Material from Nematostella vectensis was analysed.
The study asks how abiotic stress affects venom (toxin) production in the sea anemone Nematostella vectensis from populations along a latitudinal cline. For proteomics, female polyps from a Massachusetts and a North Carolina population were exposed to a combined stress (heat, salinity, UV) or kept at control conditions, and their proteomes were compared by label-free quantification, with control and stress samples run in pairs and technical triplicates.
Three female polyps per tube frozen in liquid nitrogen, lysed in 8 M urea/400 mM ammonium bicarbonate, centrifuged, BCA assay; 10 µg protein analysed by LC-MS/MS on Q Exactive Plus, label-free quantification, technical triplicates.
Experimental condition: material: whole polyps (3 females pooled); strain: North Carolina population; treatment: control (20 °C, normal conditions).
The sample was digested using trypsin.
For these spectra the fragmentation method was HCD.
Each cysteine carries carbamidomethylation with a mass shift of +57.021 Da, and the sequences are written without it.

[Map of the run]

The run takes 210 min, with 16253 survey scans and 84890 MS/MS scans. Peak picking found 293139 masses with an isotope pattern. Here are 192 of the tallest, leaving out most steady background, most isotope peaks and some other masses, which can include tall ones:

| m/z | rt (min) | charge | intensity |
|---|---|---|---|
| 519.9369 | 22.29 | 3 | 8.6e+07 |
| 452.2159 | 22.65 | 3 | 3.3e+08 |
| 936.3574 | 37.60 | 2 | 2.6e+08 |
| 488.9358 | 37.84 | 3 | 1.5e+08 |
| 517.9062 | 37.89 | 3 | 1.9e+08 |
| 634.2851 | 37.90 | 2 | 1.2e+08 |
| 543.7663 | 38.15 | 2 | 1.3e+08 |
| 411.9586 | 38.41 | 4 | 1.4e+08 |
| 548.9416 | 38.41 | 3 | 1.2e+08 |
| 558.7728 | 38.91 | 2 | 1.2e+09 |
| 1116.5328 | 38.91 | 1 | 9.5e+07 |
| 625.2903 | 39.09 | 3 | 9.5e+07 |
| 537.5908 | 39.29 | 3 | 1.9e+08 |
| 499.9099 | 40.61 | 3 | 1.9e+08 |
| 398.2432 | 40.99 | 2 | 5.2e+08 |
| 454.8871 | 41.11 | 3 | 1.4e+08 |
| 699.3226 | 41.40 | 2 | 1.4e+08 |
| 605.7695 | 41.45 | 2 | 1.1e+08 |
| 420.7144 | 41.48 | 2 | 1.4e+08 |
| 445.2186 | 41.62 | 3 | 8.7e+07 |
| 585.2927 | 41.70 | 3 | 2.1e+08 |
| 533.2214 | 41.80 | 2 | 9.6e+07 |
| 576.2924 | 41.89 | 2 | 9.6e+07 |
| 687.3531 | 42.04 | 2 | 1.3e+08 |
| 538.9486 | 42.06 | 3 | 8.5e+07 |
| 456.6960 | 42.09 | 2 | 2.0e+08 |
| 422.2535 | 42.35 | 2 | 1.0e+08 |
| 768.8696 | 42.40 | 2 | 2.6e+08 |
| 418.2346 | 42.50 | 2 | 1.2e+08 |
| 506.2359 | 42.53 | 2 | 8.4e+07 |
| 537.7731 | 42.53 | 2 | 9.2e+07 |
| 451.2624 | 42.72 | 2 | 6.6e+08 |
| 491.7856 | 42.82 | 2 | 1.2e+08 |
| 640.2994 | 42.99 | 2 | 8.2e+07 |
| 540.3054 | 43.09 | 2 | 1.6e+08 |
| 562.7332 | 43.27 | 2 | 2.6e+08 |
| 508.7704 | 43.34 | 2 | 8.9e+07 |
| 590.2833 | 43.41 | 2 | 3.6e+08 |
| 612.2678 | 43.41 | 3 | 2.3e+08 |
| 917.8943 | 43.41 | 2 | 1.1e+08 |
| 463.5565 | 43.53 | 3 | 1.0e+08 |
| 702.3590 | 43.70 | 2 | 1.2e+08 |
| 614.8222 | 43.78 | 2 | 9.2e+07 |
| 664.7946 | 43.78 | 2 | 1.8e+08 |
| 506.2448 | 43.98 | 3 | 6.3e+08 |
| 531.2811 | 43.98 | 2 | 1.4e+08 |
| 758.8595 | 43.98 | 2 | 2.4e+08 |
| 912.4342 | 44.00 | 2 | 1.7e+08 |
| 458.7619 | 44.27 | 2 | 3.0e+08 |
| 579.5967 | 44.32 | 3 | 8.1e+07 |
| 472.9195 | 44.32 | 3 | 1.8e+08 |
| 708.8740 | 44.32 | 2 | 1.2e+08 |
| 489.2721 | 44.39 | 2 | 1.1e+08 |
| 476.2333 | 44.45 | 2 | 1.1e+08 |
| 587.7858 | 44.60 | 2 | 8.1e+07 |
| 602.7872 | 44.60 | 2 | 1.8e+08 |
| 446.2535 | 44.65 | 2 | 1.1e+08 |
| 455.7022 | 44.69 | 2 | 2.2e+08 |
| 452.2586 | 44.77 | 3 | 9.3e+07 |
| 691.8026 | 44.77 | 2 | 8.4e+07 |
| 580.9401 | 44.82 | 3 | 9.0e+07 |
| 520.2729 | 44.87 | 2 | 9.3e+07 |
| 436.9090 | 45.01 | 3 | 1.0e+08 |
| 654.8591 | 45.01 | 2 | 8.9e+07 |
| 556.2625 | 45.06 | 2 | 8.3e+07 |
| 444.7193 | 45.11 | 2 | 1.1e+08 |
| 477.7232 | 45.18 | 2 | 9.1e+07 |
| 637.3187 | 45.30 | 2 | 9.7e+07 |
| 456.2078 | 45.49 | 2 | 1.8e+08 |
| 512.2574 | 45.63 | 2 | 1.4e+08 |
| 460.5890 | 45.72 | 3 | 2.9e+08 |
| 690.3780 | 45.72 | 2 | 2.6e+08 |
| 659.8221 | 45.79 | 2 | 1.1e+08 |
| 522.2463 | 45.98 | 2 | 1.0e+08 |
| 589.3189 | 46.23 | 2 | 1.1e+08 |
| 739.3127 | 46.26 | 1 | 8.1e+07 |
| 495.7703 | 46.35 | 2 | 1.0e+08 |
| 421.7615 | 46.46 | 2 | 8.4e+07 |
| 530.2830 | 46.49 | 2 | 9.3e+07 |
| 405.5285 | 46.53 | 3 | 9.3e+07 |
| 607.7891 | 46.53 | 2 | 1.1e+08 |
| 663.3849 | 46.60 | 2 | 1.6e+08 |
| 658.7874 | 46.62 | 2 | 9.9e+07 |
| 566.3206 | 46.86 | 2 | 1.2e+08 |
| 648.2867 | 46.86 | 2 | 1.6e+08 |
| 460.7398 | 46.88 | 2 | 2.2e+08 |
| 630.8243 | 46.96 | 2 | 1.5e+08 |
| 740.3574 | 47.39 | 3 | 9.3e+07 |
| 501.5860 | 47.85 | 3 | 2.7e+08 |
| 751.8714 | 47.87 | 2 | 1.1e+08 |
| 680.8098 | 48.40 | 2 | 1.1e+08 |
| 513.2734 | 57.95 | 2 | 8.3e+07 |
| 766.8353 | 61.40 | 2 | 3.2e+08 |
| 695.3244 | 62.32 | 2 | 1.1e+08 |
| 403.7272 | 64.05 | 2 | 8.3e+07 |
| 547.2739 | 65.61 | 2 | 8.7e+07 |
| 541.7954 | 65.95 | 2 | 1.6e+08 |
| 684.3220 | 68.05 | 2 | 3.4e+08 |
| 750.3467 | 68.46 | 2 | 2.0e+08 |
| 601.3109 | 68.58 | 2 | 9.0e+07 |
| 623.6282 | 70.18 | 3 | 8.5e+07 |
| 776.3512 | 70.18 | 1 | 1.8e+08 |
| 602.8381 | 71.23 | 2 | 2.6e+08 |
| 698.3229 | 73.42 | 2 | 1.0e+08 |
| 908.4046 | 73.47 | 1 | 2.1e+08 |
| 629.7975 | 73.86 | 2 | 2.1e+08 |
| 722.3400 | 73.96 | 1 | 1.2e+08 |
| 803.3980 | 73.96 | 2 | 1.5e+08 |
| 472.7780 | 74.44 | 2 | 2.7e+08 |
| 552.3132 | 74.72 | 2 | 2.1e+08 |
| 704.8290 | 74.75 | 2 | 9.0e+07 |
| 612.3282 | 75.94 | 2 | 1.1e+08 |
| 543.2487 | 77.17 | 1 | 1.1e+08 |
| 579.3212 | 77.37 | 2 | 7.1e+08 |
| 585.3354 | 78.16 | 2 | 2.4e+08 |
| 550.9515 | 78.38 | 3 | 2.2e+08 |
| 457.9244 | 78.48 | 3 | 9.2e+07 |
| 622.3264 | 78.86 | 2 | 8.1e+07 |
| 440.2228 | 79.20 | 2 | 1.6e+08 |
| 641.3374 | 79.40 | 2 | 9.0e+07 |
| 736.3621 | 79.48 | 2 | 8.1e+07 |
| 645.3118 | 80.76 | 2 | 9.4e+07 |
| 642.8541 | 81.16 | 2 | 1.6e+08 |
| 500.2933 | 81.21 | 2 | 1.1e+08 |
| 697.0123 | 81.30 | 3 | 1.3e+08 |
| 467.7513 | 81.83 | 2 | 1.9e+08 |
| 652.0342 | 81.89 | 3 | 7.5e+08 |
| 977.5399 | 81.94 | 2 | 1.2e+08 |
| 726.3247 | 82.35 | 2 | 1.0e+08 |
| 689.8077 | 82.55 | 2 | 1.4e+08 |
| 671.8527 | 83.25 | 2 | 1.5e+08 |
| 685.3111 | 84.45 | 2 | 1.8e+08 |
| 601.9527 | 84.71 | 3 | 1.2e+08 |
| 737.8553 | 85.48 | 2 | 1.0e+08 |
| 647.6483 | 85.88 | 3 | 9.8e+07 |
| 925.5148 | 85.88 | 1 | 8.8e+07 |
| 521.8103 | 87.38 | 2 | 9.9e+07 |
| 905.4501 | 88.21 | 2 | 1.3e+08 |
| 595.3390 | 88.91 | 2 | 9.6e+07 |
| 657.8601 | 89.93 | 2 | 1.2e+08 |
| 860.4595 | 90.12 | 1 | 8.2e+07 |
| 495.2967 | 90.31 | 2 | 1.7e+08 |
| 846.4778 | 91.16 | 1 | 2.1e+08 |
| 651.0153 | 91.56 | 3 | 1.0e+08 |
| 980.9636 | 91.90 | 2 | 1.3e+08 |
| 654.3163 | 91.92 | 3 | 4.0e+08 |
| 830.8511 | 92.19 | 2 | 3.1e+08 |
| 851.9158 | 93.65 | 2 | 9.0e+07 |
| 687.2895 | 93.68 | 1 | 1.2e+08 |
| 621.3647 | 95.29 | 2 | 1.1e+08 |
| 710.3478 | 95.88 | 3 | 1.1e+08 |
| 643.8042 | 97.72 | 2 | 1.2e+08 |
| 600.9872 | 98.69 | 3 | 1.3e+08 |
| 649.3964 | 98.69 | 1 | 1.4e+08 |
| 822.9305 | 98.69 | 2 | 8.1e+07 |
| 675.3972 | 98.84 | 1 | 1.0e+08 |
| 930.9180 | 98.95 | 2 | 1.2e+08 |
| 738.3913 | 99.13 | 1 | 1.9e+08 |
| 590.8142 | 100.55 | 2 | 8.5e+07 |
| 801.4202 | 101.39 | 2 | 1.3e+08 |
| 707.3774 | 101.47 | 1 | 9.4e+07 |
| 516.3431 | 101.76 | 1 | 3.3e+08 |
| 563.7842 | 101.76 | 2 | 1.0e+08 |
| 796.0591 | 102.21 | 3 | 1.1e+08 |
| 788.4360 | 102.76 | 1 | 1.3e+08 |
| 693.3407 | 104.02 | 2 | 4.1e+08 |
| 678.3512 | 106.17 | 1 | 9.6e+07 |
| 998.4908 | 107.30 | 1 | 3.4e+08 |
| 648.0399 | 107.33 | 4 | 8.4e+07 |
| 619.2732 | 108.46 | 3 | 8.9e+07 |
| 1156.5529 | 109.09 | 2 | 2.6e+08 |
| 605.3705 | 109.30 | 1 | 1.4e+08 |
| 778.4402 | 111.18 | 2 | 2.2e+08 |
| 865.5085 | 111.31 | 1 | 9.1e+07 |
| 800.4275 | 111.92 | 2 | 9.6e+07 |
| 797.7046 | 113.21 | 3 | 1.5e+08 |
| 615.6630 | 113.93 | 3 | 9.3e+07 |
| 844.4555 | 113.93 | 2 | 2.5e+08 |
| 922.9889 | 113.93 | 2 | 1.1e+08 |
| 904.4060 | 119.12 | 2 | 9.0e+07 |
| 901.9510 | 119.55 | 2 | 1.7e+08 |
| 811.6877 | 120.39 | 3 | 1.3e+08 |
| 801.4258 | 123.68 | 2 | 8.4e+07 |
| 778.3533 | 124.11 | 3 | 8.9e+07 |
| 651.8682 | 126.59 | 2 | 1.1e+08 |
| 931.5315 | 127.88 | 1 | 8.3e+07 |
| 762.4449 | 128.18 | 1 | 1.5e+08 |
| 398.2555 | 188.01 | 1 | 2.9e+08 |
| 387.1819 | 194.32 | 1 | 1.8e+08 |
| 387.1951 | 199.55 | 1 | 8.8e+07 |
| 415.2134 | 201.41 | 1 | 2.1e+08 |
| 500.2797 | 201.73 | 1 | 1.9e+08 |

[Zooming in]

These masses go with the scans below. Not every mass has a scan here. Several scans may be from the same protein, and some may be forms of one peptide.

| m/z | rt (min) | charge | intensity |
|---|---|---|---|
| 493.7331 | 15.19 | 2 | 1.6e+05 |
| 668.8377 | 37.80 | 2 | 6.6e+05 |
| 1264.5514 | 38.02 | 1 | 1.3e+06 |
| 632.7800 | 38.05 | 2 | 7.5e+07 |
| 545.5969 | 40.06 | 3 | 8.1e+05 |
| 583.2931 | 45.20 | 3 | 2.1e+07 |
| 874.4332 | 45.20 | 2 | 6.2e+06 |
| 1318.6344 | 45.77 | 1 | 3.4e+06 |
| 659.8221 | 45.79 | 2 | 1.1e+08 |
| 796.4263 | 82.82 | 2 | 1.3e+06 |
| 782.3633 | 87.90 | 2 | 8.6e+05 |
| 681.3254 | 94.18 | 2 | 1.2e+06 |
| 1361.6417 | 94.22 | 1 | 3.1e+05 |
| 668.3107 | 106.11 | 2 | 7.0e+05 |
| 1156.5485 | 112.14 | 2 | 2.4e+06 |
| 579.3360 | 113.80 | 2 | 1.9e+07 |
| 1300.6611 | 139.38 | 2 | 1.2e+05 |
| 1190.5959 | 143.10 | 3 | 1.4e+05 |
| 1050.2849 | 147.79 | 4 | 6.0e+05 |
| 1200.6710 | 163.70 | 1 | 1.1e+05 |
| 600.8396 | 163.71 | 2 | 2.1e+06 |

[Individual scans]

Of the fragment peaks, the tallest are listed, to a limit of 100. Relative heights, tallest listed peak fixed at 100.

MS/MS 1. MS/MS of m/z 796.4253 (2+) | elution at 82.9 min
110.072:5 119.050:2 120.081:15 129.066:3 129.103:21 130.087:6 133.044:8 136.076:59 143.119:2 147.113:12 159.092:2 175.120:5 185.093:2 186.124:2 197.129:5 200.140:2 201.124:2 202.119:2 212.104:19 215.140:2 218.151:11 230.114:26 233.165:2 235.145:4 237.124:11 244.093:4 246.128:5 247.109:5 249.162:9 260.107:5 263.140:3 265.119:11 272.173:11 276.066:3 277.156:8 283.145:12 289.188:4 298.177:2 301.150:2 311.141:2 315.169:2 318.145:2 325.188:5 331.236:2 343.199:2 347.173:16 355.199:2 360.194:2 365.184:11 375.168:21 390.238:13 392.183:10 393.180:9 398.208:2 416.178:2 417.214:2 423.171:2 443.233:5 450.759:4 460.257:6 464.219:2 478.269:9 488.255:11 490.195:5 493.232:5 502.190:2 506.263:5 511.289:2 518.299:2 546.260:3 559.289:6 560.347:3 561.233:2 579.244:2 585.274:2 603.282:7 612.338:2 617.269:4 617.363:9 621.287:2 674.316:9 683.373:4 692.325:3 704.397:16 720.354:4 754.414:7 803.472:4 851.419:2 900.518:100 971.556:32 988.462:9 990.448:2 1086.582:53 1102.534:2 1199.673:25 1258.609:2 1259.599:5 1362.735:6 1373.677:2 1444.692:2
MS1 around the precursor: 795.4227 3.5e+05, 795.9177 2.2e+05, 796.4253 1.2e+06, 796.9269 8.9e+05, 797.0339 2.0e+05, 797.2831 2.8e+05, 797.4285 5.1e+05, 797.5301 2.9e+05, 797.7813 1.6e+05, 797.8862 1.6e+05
Suggested sequence: GATYLDAPVSGGITAAK
How sure: 99%
Source protein: 3-hydroxyisobutyrate dehydrogenase (NEMVEDRAFT_v1g178116, A7RHX8)
Peak identities:
y(1)	147.11
y(2)	218.15
y(3)	289.19
y(4)	390.24
y(6)	560.35
y(7)	617.36
y(8)	704.40
y(9)	803.47
y(10)	900.52
y(10)^2	450.76
y(11)	971.56
y(12)	1086.58
y(13)	1199.67
y(14)	1362.74
b(2)	129.07
b(3)	230.11
b(4)	393.18
b(5)	506.26
b(6)	621.29
b(7)	692.33
y(1)-H2O	129.10
y(1)-NH3	130.09
y(2)-H2O	200.14
y(2)-NH3	201.12
b(3)-H2O	212.10
b(4)-H2O	375.17
b(5)-H2O	488.26
b(6)-H2O	603.28
b(7)-H2O	674.32
a(3)	202.12
a(4)	365.18
a(5)	478.27
internal PV	197.13
internal IT	215.14
internal TY-CO	237.12
internal TY-H2O	247.11
internal YL-CO	249.16
internal TY	265.12
internal YL	277.16
internal VSGG	301.15
internal SGGI	315.17
internal GITA	343.20
internal APVS	355.20
internal YLD	392.18
internal PVSGG	398.21
internal TYLD	493.23
internal PVSGGI	511.29
Y immonium	136.08

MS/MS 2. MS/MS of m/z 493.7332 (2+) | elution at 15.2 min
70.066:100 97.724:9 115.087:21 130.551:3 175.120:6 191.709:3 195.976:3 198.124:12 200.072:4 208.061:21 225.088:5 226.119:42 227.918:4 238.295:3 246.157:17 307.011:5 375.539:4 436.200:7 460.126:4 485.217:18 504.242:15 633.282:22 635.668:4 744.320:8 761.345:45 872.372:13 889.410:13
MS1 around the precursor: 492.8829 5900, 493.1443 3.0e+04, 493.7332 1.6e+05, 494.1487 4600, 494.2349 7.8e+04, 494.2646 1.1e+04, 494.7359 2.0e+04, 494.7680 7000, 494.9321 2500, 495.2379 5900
Suggested sequence: PQQEEEAR
How sure: 99%
Source protein: Myophilin-like protein (NEMVEDRAFT_v1g203298, A7RWR1)
Peak identities:
y(1)	175.12
y(2)	246.16
y(4)	504.24
y(5)	633.28
y(6)	761.35
y(7)	889.41
b(2)	226.12
y(6)-NH3	744.32
y(7)-NH3	872.37
y(7)-H2O^2	436.20
a(2)	198.12
prec-NH3^2	485.22
P immonium	70.07

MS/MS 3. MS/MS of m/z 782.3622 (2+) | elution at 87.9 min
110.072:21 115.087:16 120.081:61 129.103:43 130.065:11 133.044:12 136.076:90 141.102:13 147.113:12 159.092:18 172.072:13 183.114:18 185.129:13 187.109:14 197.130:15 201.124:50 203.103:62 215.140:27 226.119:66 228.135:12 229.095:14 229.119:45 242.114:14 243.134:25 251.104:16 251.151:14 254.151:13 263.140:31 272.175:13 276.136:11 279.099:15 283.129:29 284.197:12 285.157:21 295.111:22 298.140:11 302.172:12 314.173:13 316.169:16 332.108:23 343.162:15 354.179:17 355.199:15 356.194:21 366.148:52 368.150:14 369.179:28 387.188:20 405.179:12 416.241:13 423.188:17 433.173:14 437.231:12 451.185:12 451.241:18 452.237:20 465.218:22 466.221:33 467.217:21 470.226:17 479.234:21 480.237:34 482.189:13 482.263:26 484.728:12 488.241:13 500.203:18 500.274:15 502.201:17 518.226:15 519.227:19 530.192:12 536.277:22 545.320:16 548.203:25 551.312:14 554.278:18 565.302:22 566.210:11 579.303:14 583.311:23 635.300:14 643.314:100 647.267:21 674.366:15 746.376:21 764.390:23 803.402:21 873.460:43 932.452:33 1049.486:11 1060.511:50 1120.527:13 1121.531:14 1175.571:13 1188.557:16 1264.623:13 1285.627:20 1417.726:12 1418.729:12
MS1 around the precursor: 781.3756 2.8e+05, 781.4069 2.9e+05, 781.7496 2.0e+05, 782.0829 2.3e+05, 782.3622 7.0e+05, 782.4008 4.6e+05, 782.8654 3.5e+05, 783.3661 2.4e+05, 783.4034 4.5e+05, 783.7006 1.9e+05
Suggested sequence: YDPQQEEEARIW
How sure: 99%
Source protein: Myophilin-like protein (NEMVEDRAFT_v1g203298, A7RWR1)
Peak identities:
y(4)	545.32
y(5)	674.37
y(6)	803.40
y(7)	932.45
y(8)	1060.51
y(9)	1188.56
y(10)	1285.63
y(10)^2	643.31
b(2)	279.10
a(2)	251.10
Y immonium	136.08
W immonium	159.09

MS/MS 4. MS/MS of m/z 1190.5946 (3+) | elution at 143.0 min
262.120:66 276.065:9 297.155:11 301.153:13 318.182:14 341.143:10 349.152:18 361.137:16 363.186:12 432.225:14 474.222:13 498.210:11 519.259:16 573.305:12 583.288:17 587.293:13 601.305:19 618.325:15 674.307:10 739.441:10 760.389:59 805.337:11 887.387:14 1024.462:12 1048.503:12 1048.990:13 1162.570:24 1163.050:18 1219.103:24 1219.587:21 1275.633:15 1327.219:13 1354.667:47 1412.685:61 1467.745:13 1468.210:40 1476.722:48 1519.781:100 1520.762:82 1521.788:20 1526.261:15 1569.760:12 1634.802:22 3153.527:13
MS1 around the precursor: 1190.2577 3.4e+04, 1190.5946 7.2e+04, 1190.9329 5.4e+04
Suggested sequence: GLFNSVQ(+0.98)DGTLLIDCSTIDPALSKEISEMASEK
How sure: 35%
Alternatives: GLFNSVQDGTLLIDCSTIDPALSKEISEMASEK at M+1, 10%
Deamidation and a 13C precursor both add about 1 Da.
Source protein: 3-hydroxyisobutyrate dehydrogenase (NEMVEDRAFT_v1g178116, A7RHX8), if the peptide is right
Peak identities (best match):
y(3)	363.19
y(14)	1519.78
y(14)^2	760.39
y(19)^2	1048.50
y(21)^2	1162.57
y(22)^2	1219.10
y(23)^2	1275.63
y(25)^2	1354.67
y(27)^2	1476.72
y(28)^2	1526.26
y(29)^2	1569.76
b(3)	318.18
b(4)	432.23
b(5)	519.26
b(6)	618.33
b(15)	1634.80
y(27)-NH3^2	1468.21
b(6)-NH3	601.31
internal FN	262.12
internal DC	276.07
internal NSV	301.15
internal FNS	349.15

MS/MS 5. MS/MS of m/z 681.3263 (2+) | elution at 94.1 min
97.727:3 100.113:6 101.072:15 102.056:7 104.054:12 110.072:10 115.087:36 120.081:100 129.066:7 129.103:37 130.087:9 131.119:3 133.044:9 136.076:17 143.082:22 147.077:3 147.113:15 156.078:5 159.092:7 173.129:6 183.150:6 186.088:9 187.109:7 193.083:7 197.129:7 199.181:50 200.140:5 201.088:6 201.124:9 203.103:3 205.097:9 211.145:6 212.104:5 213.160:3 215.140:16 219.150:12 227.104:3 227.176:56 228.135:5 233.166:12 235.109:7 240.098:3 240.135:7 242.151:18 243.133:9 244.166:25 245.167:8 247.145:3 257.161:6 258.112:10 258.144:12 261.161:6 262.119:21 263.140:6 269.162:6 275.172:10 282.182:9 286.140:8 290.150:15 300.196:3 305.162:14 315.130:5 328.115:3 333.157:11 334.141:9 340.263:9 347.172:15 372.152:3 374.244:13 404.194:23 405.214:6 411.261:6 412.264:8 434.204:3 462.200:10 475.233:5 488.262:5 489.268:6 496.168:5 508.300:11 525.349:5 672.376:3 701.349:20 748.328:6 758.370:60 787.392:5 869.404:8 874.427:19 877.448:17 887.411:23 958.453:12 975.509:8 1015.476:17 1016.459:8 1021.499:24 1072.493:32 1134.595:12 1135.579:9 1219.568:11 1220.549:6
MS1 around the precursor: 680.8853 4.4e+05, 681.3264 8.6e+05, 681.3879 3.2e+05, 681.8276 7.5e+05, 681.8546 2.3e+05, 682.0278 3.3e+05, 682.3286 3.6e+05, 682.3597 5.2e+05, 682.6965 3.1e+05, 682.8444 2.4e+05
Suggested sequence: (+43.01)-VFGGAEGPDDVQK
How sure: 90%
Source protein: Myophilin-like protein (NEMVEDRAFT_v1g203298, A7RWR1)
Peak identities:
y(1)	147.11
y(2)	275.17
y(3)	374.24
y(4)	489.27
y(6)	701.35
y(7)	758.37
y(8)	887.41
y(9)	958.45
y(10)	1015.48
y(11)	1072.49
y(12)	1219.57
b(1)	143.08
b(2)	290.15
b(3)	347.17
b(4)	404.19
b(5)	475.23
y(1)-H2O	129.10
y(1)-NH3	130.09
y(2)-H2O	257.16
y(2)-NH3	258.14
y(8)-H2O	869.40
a(1)	115.09
internal GGA	186.09
internal GAE-H2O	240.10
internal GAE	258.11
internal FGG	262.12
internal GGAE	315.13
internal PDD	328.12
internal FGGA	333.16
Q immonium	101.07
E immonium	102.06
F immonium	120.08

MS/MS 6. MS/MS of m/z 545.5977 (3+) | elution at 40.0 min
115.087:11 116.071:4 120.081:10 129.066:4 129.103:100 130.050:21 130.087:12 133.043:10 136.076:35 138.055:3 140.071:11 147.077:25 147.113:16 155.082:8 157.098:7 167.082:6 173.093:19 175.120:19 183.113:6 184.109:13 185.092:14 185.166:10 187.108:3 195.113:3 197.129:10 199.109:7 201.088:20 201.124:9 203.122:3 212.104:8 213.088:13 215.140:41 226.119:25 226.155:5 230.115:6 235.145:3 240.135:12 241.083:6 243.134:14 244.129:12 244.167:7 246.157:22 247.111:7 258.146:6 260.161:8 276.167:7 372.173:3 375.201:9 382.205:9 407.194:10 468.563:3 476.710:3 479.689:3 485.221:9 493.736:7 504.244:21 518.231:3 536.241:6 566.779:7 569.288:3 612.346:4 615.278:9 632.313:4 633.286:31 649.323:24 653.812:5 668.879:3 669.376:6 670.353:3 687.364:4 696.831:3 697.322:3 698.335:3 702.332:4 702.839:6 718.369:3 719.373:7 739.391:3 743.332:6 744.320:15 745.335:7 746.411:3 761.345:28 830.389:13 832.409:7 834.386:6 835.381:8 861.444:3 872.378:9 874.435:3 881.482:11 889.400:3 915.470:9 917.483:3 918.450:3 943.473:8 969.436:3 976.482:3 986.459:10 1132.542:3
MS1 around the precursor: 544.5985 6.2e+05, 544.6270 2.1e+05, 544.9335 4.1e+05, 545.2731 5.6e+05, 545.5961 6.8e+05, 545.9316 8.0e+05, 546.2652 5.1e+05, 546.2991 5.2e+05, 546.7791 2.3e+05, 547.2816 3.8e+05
Compared with scan 2, this peptide measures about 648.32 Da heavier. The peaks in common include scan 2's y(1), y(2), y(4), y(5), y(6) and y(7). Moved by the same mass: scan 2's b(2) to 874.44 (b(7) here).
Suggested sequence: LEKYDPQQEEEAR
How sure: 99%
Source protein: Myophilin-like protein (NEMVEDRAFT_v1g203298, A7RWR1)
Peak identities:
y(1)	175.12
y(2)	246.16
y(3)	375.20
y(4)	504.24
y(5)	633.29
y(6)	761.35
y(7)	889.40
y(8)	986.46
y(8)^2	493.74
y(11)^2	696.83
b(2)	243.13
b(5)	649.32
b(7)	874.44
y(5)-H2O	615.28
y(6)-H2O	743.33
y(6)-NH3	744.32
y(6)-H2O^2	372.17
y(7)-NH3	872.38
y(8)-NH3	969.44
y(8)-NH3^2	485.22
a(2)	215.14
internal KYD	407.19
internal EKYD	536.24
Y immonium	136.08

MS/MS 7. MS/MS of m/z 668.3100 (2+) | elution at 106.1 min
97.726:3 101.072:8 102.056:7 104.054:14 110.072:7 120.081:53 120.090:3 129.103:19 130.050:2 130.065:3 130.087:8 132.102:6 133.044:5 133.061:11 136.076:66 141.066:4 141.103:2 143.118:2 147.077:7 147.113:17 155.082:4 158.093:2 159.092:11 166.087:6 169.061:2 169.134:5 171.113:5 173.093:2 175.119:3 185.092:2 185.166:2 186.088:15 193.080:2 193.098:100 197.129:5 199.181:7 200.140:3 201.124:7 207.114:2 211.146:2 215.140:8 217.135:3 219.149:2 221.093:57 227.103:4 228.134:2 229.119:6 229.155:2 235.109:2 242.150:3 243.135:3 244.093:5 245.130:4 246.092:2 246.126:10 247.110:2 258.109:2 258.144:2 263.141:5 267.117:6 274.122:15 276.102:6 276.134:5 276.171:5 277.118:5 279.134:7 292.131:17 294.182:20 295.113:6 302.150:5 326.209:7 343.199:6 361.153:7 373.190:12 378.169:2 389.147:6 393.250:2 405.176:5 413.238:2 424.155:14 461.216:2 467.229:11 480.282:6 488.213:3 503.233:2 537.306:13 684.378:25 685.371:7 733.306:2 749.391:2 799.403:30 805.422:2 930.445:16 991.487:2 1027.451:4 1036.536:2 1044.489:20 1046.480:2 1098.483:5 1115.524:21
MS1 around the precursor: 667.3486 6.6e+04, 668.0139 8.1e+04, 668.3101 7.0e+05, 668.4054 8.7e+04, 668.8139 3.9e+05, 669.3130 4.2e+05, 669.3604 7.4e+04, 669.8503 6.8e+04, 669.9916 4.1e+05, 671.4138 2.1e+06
Suggested sequence: GYANMDFGSVFK
How sure: 99%
Source protein: 3-hydroxyisobutyrate dehydrogenase (NEMVEDRAFT_v1g178116, A7RHX8)
Peak identities:
y(1)	147.11
y(2)	294.18
y(3)	393.25
y(4)	480.28
y(5)	537.31
y(6)	684.38
y(7)	799.40
y(8)	930.45
y(9)	1044.49
y(10)	1115.52
b(2)	221.09
b(3)	292.13
y(1)-H2O	129.10
y(1)-NH3	130.09
y(2)-H2O	276.17
y(9)-NH3	1027.45
y(10)-NH3	1098.48
b(3)-H2O	274.12
b(4)-NH3	389.15
a(2)	193.10
internal AN-CO	158.09
internal AN	186.09
internal YA-CO	207.11
internal YA	235.11
internal NM	246.09
M immonium	104.05
F immonium	120.08
Y immonium	136.08

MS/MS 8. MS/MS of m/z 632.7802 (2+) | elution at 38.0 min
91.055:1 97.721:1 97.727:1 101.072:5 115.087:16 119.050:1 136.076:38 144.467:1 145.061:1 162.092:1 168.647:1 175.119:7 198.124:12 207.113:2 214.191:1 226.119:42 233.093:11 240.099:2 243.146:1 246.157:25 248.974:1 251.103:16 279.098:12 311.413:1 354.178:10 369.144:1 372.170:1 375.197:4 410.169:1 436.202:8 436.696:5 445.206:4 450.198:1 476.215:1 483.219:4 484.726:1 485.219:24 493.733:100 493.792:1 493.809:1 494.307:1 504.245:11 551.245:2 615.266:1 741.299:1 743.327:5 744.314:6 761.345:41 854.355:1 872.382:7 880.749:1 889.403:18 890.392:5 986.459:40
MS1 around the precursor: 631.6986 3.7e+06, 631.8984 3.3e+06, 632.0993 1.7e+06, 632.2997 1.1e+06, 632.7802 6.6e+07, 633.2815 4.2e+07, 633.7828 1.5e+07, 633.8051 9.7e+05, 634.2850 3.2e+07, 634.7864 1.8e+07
Against scan 2, the neutral mass is about 278.09 Da heavier. The peaks in common include that scan's y(1), y(2), y(4), y(6) and y(7).
Suggested sequence: YDPQQEEEAR
How sure: 99%
Source protein: Myophilin-like protein (NEMVEDRAFT_v1g203298, A7RWR1)
Peak identities:
y(1)	175.12
y(2)	246.16
y(3)	375.20
y(4)	504.25
y(6)	761.35
y(7)	889.40
y(7)^2	445.21
y(8)	986.46
y(8)^2	493.73
y(9)^2	551.25
b(2)	279.10
y(6)-H2O	743.33
y(6)-NH3	744.31
y(6)-H2O^2	372.17
y(7)-NH3	872.38
y(7)-H2O^2	436.20
y(7)-NH3^2	436.70
y(8)-H2O^2	484.73
y(8)-NH3^2	485.22
a(2)	251.10
internal PQ-CO	198.12
internal PQ	226.12
internal PQQ	354.18
internal PQQE	483.22
Q immonium	101.07
Y immonium	136.08

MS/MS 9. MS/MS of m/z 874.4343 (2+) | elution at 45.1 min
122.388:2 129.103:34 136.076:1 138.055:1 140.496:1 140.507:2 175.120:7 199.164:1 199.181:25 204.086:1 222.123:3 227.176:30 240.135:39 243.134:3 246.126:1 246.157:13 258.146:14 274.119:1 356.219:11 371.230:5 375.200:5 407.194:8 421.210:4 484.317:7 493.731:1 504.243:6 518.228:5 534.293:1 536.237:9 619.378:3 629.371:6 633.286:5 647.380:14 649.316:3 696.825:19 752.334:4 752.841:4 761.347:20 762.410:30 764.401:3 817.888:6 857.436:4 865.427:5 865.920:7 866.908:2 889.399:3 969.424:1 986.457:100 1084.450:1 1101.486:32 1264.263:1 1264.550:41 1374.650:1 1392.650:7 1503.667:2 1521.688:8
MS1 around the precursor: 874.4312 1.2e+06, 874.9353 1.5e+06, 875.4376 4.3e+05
Against scan 6, this peptide measures about 113.08 Da heavier. The peaks in common include scan 6's y(3), y(4), y(5), y(6), y(7), y(8), y(8)^2 and y(11)^2. Shifted by that mass: that scan's b(2) to 356.22 (b(3) here), b(5) to 762.41 (b(6) here).
Suggested sequence: ILEKYDPQQEEEAR
How sure: 99%
Source protein: Myophilin-like protein (NEMVEDRAFT_v1g203298, A7RWR1)
Peak identities:
y(1)	175.12
y(2)	246.16
y(3)	375.20
y(4)	504.24
y(5)	633.29
y(6)	761.35
y(7)	889.40
y(8)	986.46
y(8)^2	493.73
y(9)	1101.49
y(10)	1264.55
y(11)	1392.65
y(11)^2	696.83
y(12)	1521.69
y(13)^2	817.89
b(2)	227.18
b(3)	356.22
b(4)	484.32
b(5)	647.38
b(6)	762.41
y(8)-NH3	969.42
y(9)-NH3	1084.45
y(12)-H2O	1503.67
y(12)-NH3^2	752.84
b(5)-H2O	629.37
a(2)	199.18
prec-H2O^2	865.43
prec-NH3^2	865.92
internal EK-H2O	240.14
internal LE	243.13
internal EK	258.15
internal LEK	371.23
internal KYD	407.19
internal EKY	421.21
internal LEKY	534.29
internal EKYD	536.24
Y immonium	136.08

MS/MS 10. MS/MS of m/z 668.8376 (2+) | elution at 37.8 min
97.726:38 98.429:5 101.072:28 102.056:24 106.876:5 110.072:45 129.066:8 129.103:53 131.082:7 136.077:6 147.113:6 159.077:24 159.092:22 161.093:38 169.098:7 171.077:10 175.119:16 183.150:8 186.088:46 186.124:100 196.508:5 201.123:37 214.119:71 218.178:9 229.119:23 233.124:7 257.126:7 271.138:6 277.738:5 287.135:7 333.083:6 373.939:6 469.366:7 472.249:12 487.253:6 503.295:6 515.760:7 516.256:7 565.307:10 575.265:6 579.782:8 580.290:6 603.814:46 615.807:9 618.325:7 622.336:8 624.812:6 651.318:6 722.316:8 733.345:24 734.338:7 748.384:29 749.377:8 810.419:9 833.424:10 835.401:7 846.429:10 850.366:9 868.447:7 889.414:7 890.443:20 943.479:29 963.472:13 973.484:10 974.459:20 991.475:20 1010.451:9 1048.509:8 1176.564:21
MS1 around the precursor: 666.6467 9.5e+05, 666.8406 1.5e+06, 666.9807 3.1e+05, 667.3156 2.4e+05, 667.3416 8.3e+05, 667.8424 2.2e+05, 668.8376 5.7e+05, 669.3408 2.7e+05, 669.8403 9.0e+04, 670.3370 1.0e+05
Suggested sequence: NVIHTGPNGTGQAA
How sure: 99%
Source protein: 3-hydroxyisobutyrate dehydrogenase (NEMVEDRAFT_v1g178116, A7RHX8)
Peak identities:
y(2)	161.09
y(11)	1010.45
b(2)	214.12
b(5)	565.31
b(6)	622.34
b(8)	833.42
b(9)	890.44
b(11)	1048.51
b(12)	1176.56
y(3)-H2O	271.14
b(10)-H2O	973.48
b(10)-NH3	974.46
b(10)-H2O^2	487.25
b(11)-H2O^2	515.76
b(11)-NH3^2	516.26
b(12)-H2O^2	579.78
b(13)-NH3^2	615.81
a(2)	186.12
internal GQA	257.13
internal TGQ	287.14
Q immonium	101.07
H immonium	110.07

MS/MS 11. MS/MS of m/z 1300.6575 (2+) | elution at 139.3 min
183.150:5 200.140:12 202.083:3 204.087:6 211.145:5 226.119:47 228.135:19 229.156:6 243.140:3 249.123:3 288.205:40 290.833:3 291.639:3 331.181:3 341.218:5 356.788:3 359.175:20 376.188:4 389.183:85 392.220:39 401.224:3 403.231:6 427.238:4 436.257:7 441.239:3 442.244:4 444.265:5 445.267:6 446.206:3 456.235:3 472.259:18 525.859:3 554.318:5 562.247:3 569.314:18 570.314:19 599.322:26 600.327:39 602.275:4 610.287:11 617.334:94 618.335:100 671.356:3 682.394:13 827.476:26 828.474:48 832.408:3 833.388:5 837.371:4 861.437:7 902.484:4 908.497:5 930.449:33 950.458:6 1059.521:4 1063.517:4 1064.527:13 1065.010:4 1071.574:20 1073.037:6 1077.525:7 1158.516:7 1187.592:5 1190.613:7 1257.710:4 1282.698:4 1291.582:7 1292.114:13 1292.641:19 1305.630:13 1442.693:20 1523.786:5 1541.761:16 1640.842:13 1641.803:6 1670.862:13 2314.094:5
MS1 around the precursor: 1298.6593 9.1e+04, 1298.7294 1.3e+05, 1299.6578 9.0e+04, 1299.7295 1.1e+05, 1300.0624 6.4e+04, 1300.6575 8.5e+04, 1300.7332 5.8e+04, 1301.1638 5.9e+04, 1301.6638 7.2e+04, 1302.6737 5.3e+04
Suggested sequence: NLLDQGYGVVVHDIFPESVDDLR
How sure: 99%
Source protein: 3-hydroxyisobutyrate dehydrogenase (NEMVEDRAFT_v1g178116, A7RHX8)
Peak identities:
y(2)	288.21
y(3)	403.23
y(5)	617.33
y(7)	833.39
y(8)	930.45
y(9)	1077.53
y(10)	1190.61
y(11)	1305.63
y(12)	1442.69
y(13)	1541.76
y(14)	1640.84
y(19)^2	1073.04
b(2)	228.14
b(3)	341.22
b(14)	1523.79
b(15)	1670.86
y(5)-H2O	599.32
y(9)-H2O	1059.52
y(15)-H2O^2	861.44
y(19)-NH3^2	1064.53
a(2)	200.14
internal DIF	376.19

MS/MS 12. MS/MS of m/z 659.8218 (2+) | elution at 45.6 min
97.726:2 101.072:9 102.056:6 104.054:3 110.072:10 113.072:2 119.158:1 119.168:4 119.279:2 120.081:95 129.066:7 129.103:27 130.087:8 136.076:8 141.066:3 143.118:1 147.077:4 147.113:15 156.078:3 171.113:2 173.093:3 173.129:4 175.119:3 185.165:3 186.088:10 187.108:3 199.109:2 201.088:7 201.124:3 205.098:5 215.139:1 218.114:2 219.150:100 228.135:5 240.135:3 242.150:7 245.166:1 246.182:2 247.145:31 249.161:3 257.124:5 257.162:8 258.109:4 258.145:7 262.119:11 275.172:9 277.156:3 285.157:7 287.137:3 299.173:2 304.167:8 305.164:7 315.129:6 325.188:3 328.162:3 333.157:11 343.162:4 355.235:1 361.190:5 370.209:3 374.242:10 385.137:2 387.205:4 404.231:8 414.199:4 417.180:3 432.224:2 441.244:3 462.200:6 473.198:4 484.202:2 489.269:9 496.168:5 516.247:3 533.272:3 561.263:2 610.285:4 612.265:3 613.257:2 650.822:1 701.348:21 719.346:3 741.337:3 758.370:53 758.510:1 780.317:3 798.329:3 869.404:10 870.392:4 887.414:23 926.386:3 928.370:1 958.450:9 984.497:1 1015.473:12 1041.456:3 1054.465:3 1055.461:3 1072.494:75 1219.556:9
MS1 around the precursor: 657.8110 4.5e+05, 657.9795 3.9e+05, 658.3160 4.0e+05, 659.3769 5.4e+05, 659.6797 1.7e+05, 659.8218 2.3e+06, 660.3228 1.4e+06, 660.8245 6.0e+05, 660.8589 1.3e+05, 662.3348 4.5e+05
Compared with scan 5, this peptide measures about 43.01 Da lighter. Recurring here: scan 5's y(4), y(6), y(7), y(8), y(9), y(10), y(11) and y(12). Shifted by that mass: that scan's b(2) to 247.15, b(3) to 304.17, b(4) to 361.19, b(5) to 432.22.
Suggested sequence: VFGGAEGPDDVQK
How sure: 99%
Source protein: Myophilin-like protein (NEMVEDRAFT_v1g203298, A7RWR1)
Peak identities:
y(1)	147.11
y(2)	275.17
y(3)	374.24
y(4)	489.27
y(6)	701.35
y(7)	758.37
y(8)	887.41
y(9)	958.45
y(10)	1015.47
y(11)	1072.49
y(12)	1219.56
y(12)^2	610.29
b(2)	247.15
b(3)	304.17
b(4)	361.19
b(5)	432.22
b(6)	561.26
y(1)-H2O	129.10
y(1)-NH3	130.09
y(2)-H2O	257.16
y(2)-NH3	258.15
y(7)-NH3	741.34
y(8)-H2O	869.40
y(8)-NH3	870.39
y(11)-NH3	1055.46
a(2)	219.15
a(5)	404.23
a(6)	533.27
internal GA	129.07
internal AE-CO	173.09
internal GGA	186.09
internal AE	201.09
internal FG	205.10
internal VQ	228.14
internal GAE	258.11
internal FGG	262.12
internal GGAE	315.13
internal FGGA	333.16
internal DVQ	343.16
internal GPDD	385.14
Q immonium	101.07
E immonium	102.06
F immonium	120.08

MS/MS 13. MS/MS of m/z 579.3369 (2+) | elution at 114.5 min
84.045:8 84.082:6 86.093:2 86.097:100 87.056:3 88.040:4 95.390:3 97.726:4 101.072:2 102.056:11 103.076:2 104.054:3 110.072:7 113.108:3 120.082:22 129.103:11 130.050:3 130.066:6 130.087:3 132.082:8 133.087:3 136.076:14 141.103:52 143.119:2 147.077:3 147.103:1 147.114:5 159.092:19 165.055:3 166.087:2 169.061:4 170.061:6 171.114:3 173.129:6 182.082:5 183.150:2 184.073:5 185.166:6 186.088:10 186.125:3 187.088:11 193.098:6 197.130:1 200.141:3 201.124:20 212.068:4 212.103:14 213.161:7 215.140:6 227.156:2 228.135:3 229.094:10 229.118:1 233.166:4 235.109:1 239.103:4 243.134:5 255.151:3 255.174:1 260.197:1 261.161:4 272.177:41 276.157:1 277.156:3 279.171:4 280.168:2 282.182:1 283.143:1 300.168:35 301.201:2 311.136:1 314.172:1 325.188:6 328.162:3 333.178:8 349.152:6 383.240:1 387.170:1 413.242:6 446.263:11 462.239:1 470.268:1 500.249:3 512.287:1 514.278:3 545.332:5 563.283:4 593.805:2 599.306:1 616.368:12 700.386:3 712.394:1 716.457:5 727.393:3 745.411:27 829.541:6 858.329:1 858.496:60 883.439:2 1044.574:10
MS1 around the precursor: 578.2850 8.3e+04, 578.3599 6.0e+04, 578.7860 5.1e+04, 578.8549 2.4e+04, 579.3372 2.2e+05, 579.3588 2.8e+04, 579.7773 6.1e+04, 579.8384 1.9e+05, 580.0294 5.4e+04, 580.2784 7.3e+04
Suggested sequence: IWIEAVLGEK
How sure: 99%
Source protein: Myophilin-like protein (NEMVEDRAFT_v1g203298, A7RWR1)
Peak identities:
y(1)	147.11
y(2)	276.16
y(3)	333.18
y(4)	446.26
y(5)	545.33
y(6)	616.37
y(7)	745.41
y(8)	858.50
y(9)	1044.57
b(2)	300.17
y(1)-H2O	129.10
y(1)-NH3	130.09
y(9)-NH3^2	514.28
a(2)	272.18
internal AV-CO	143.12
internal AV	171.11
internal VL-CO	185.17
internal VL	213.16
internal IE-CO	215.14
internal IE	243.13
internal IEA	314.17
internal IEAV	413.24
internal WIEA	500.25
E-H2O immonium	84.05
K-NH3 immonium	84.08
L/I immonium	86.10
E immonium	102.06
W immonium	159.09

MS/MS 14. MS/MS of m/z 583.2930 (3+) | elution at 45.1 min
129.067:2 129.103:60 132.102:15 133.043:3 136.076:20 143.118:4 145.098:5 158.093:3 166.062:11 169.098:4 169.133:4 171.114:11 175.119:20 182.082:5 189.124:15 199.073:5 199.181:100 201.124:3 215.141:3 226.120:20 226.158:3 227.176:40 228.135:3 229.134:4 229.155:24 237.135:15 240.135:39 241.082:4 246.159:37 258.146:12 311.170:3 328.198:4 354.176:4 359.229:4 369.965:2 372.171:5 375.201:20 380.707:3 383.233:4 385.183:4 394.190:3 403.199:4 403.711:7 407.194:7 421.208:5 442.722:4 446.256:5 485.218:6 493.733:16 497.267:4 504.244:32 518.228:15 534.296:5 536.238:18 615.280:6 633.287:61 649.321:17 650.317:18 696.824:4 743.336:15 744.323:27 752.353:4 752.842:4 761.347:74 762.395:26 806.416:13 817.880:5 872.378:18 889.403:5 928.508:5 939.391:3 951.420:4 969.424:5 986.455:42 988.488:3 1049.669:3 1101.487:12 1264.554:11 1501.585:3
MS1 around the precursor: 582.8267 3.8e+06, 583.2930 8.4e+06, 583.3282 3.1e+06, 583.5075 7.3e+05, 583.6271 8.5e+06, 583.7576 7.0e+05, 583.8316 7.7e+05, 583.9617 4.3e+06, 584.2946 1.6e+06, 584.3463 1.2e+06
Same neutral mass as scan 9, at another charge and at about the same time. The peaks in common include that scan's y(6), y(7), y(8), y(8)^2, y(9), y(10), y(11)^2 and y(13)^2.
Suggested sequence: ILEKYDPQQEEEAR
How sure: 99%
Source protein: Myophilin-like protein (NEMVEDRAFT_v1g203298, A7RWR1)
Peak identities:
y(1)	175.12
y(2)	246.16
y(3)	375.20
y(4)	504.24
y(5)	633.29
y(6)	761.35
y(7)	889.40
y(8)	986.46
y(8)^2	493.73
y(9)	1101.49
y(10)	1264.55
y(11)^2	696.82
y(13)^2	817.88
b(2)	227.18
y(1)-NH3	158.09
y(2)-NH3	229.13
y(5)-H2O	615.28
y(6)-H2O	743.34
y(6)-NH3	744.32
y(6)-H2O^2	372.17
y(7)-NH3	872.38
y(8)-NH3	969.42
y(8)-NH3^2	485.22
y(12)-NH3^2	752.84
a(2)	199.18
internal PQ	226.12
internal EK-H2O	240.14
internal EK	258.15
internal PQQ	354.18
internal EKY-H2O	403.20
internal KYD	407.19
internal EKY	421.21
internal LEKY	534.30
internal EKYD	536.24
Y immonium	136.08

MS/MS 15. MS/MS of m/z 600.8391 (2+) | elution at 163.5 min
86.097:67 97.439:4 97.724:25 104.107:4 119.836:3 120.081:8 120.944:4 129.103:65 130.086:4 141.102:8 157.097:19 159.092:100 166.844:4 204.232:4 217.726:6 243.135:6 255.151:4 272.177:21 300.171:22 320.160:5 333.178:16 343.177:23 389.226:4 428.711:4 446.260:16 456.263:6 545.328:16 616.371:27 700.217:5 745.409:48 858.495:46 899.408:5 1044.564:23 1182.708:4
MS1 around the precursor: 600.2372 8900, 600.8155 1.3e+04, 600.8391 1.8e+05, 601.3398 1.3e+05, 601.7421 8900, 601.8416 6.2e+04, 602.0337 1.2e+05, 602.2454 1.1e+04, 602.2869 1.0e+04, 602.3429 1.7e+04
Relative to scan 13, the neutral mass is about 43.00 Da heavier. Shared peaks include that scan's y(3), y(4), y(5), y(6), y(7), y(8) and y(9). Moved by the same mass: that scan's b(2) to 343.18.
Suggested sequence: (+43.01)-IWIEAVLGEK
How sure: 85%
Source protein: Myophilin-like protein (NEMVEDRAFT_v1g203298, A7RWR1)
Peak identities:
y(3)	333.18
y(4)	446.26
y(5)	545.33
y(6)	616.37
y(7)	745.41
y(8)	858.50
y(9)	1044.56
b(1)	157.10
b(2)	343.18
b(3)	456.26
y(1)-NH3	130.09
y(6)-NH3^2	300.17
a(1)	129.10
internal IE	243.14
L/I immonium	86.10
W immonium	159.09

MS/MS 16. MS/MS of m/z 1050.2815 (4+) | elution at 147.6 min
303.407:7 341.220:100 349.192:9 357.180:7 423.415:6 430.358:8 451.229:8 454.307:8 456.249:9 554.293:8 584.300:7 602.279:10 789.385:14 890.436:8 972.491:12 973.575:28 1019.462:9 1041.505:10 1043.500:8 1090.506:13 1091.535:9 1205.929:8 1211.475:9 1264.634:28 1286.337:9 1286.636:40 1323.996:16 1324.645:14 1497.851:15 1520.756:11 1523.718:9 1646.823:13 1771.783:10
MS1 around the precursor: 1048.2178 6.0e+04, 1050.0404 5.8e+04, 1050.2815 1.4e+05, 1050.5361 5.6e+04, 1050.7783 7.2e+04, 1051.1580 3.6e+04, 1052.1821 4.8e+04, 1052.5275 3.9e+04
Suggested sequence: NLLDQGYGVVVHDIFPESVDDLRQ(+0.98)LGAGVAETPDEVAMK
How sure: 50%
Alternatives: NLLDQGYGVVVHDIFPESVDDLRQLGAGVAETPDEVAMK at M+1, 25%
Deamidation and a 13C precursor both add about 1 Da.
Source protein: 3-hydroxyisobutyrate dehydrogenase (NEMVEDRAFT_v1g178116, A7RHX8), if the peptide is right
Peak identities (best match):
y(3)	349.19
y(7)	789.39
y(8)	890.44
y(9)	1019.46
y(10)	1090.51
y(24)^2	1264.63
y(28)^2	1520.76
y(36)^3	1286.64
b(3)	341.22
b(4)	456.25
b(5)	584.30
internal LDQ	357.18

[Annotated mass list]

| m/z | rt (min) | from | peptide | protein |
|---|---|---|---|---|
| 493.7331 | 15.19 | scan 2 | PQQEEEAR | Myophilin-like protein (A7RWR1) |
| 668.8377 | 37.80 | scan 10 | NVIHTGPNGTGQAA | 3-hydroxyisobutyrate dehydrogenase (A7RHX8) |
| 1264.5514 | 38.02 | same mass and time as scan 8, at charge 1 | YDPQQEEEAR | Myophilin-like protein (A7RWR1) |
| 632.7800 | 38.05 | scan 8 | YDPQQEEEAR | Myophilin-like protein (A7RWR1) |
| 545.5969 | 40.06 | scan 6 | LEKYDPQQEEEAR | Myophilin-like protein (A7RWR1) |
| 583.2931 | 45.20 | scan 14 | ILEKYDPQQEEEAR | Myophilin-like protein (A7RWR1) |
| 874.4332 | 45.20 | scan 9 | ILEKYDPQQEEEAR | Myophilin-like protein (A7RWR1) |
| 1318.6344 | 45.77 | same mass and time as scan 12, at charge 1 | VFGGAEGPDDVQK | Myophilin-like protein (A7RWR1) |
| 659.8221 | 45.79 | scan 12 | VFGGAEGPDDVQK | Myophilin-like protein (A7RWR1) |
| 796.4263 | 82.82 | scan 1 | GATYLDAPVSGGITAAK | 3-hydroxyisobutyrate dehydrogenase (A7RHX8) |
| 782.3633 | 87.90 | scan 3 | YDPQQEEEARIW | Myophilin-like protein (A7RWR1) |
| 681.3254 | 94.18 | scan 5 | (+43.01)-VFGGAEGPDDVQK | Myophilin-like protein (A7RWR1) |
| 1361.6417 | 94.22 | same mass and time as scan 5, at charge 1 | (+43.01)-VFGGAEGPDDVQK | Myophilin-like protein (A7RWR1) |
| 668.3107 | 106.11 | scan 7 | GYANMDFGSVFK | 3-hydroxyisobutyrate dehydrogenase (A7RHX8) |
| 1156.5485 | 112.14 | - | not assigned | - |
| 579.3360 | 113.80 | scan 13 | IWIEAVLGEK | Myophilin-like protein (A7RWR1) |
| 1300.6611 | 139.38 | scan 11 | NLLDQGYGVVVHDIFPESVDDLR | 3-hydroxyisobutyrate dehydrogenase (A7RHX8) |
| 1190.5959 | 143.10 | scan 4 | GLFNSVQ(+0.98)DGTLLIDCSTIDPALSKEISEMASEK (only a guess) | 3-hydroxyisobutyrate dehydrogenase (A7RHX8), if the peptide is right |
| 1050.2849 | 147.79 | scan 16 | NLLDQGYGVVVHDIFPESVDDLRQ(+0.98)LGAGVAETPDEVAMK (only a guess) | 3-hydroxyisobutyrate dehydrogenase (A7RHX8), if the peptide is right |
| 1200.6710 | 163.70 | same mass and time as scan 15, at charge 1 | (+43.01)-IWIEAVLGEK | Myophilin-like protein (A7RWR1) |
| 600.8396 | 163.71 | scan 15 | (+43.01)-IWIEAVLGEK | Myophilin-like protein (A7RWR1) |

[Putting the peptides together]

- Scans 1, 7, 10 and 11: 4 peptides of 3-hydroxyisobutyrate dehydrogenase (NEMVEDRAFT_v1g178116, A7RHX8). These scans cover residues 50-72, 144-160, 188-201 and 310-321 of its 327 residues. Scans 4 and 16 may belong here too.
- Scans 2, 3, 5, 6, 8, 9, 12, 13, 14 and 15: 7 peptides of Myophilin-like protein (NEMVEDRAFT_v1g203298, A7RWR1). These scans cover residues 18-54 of its 196 residues.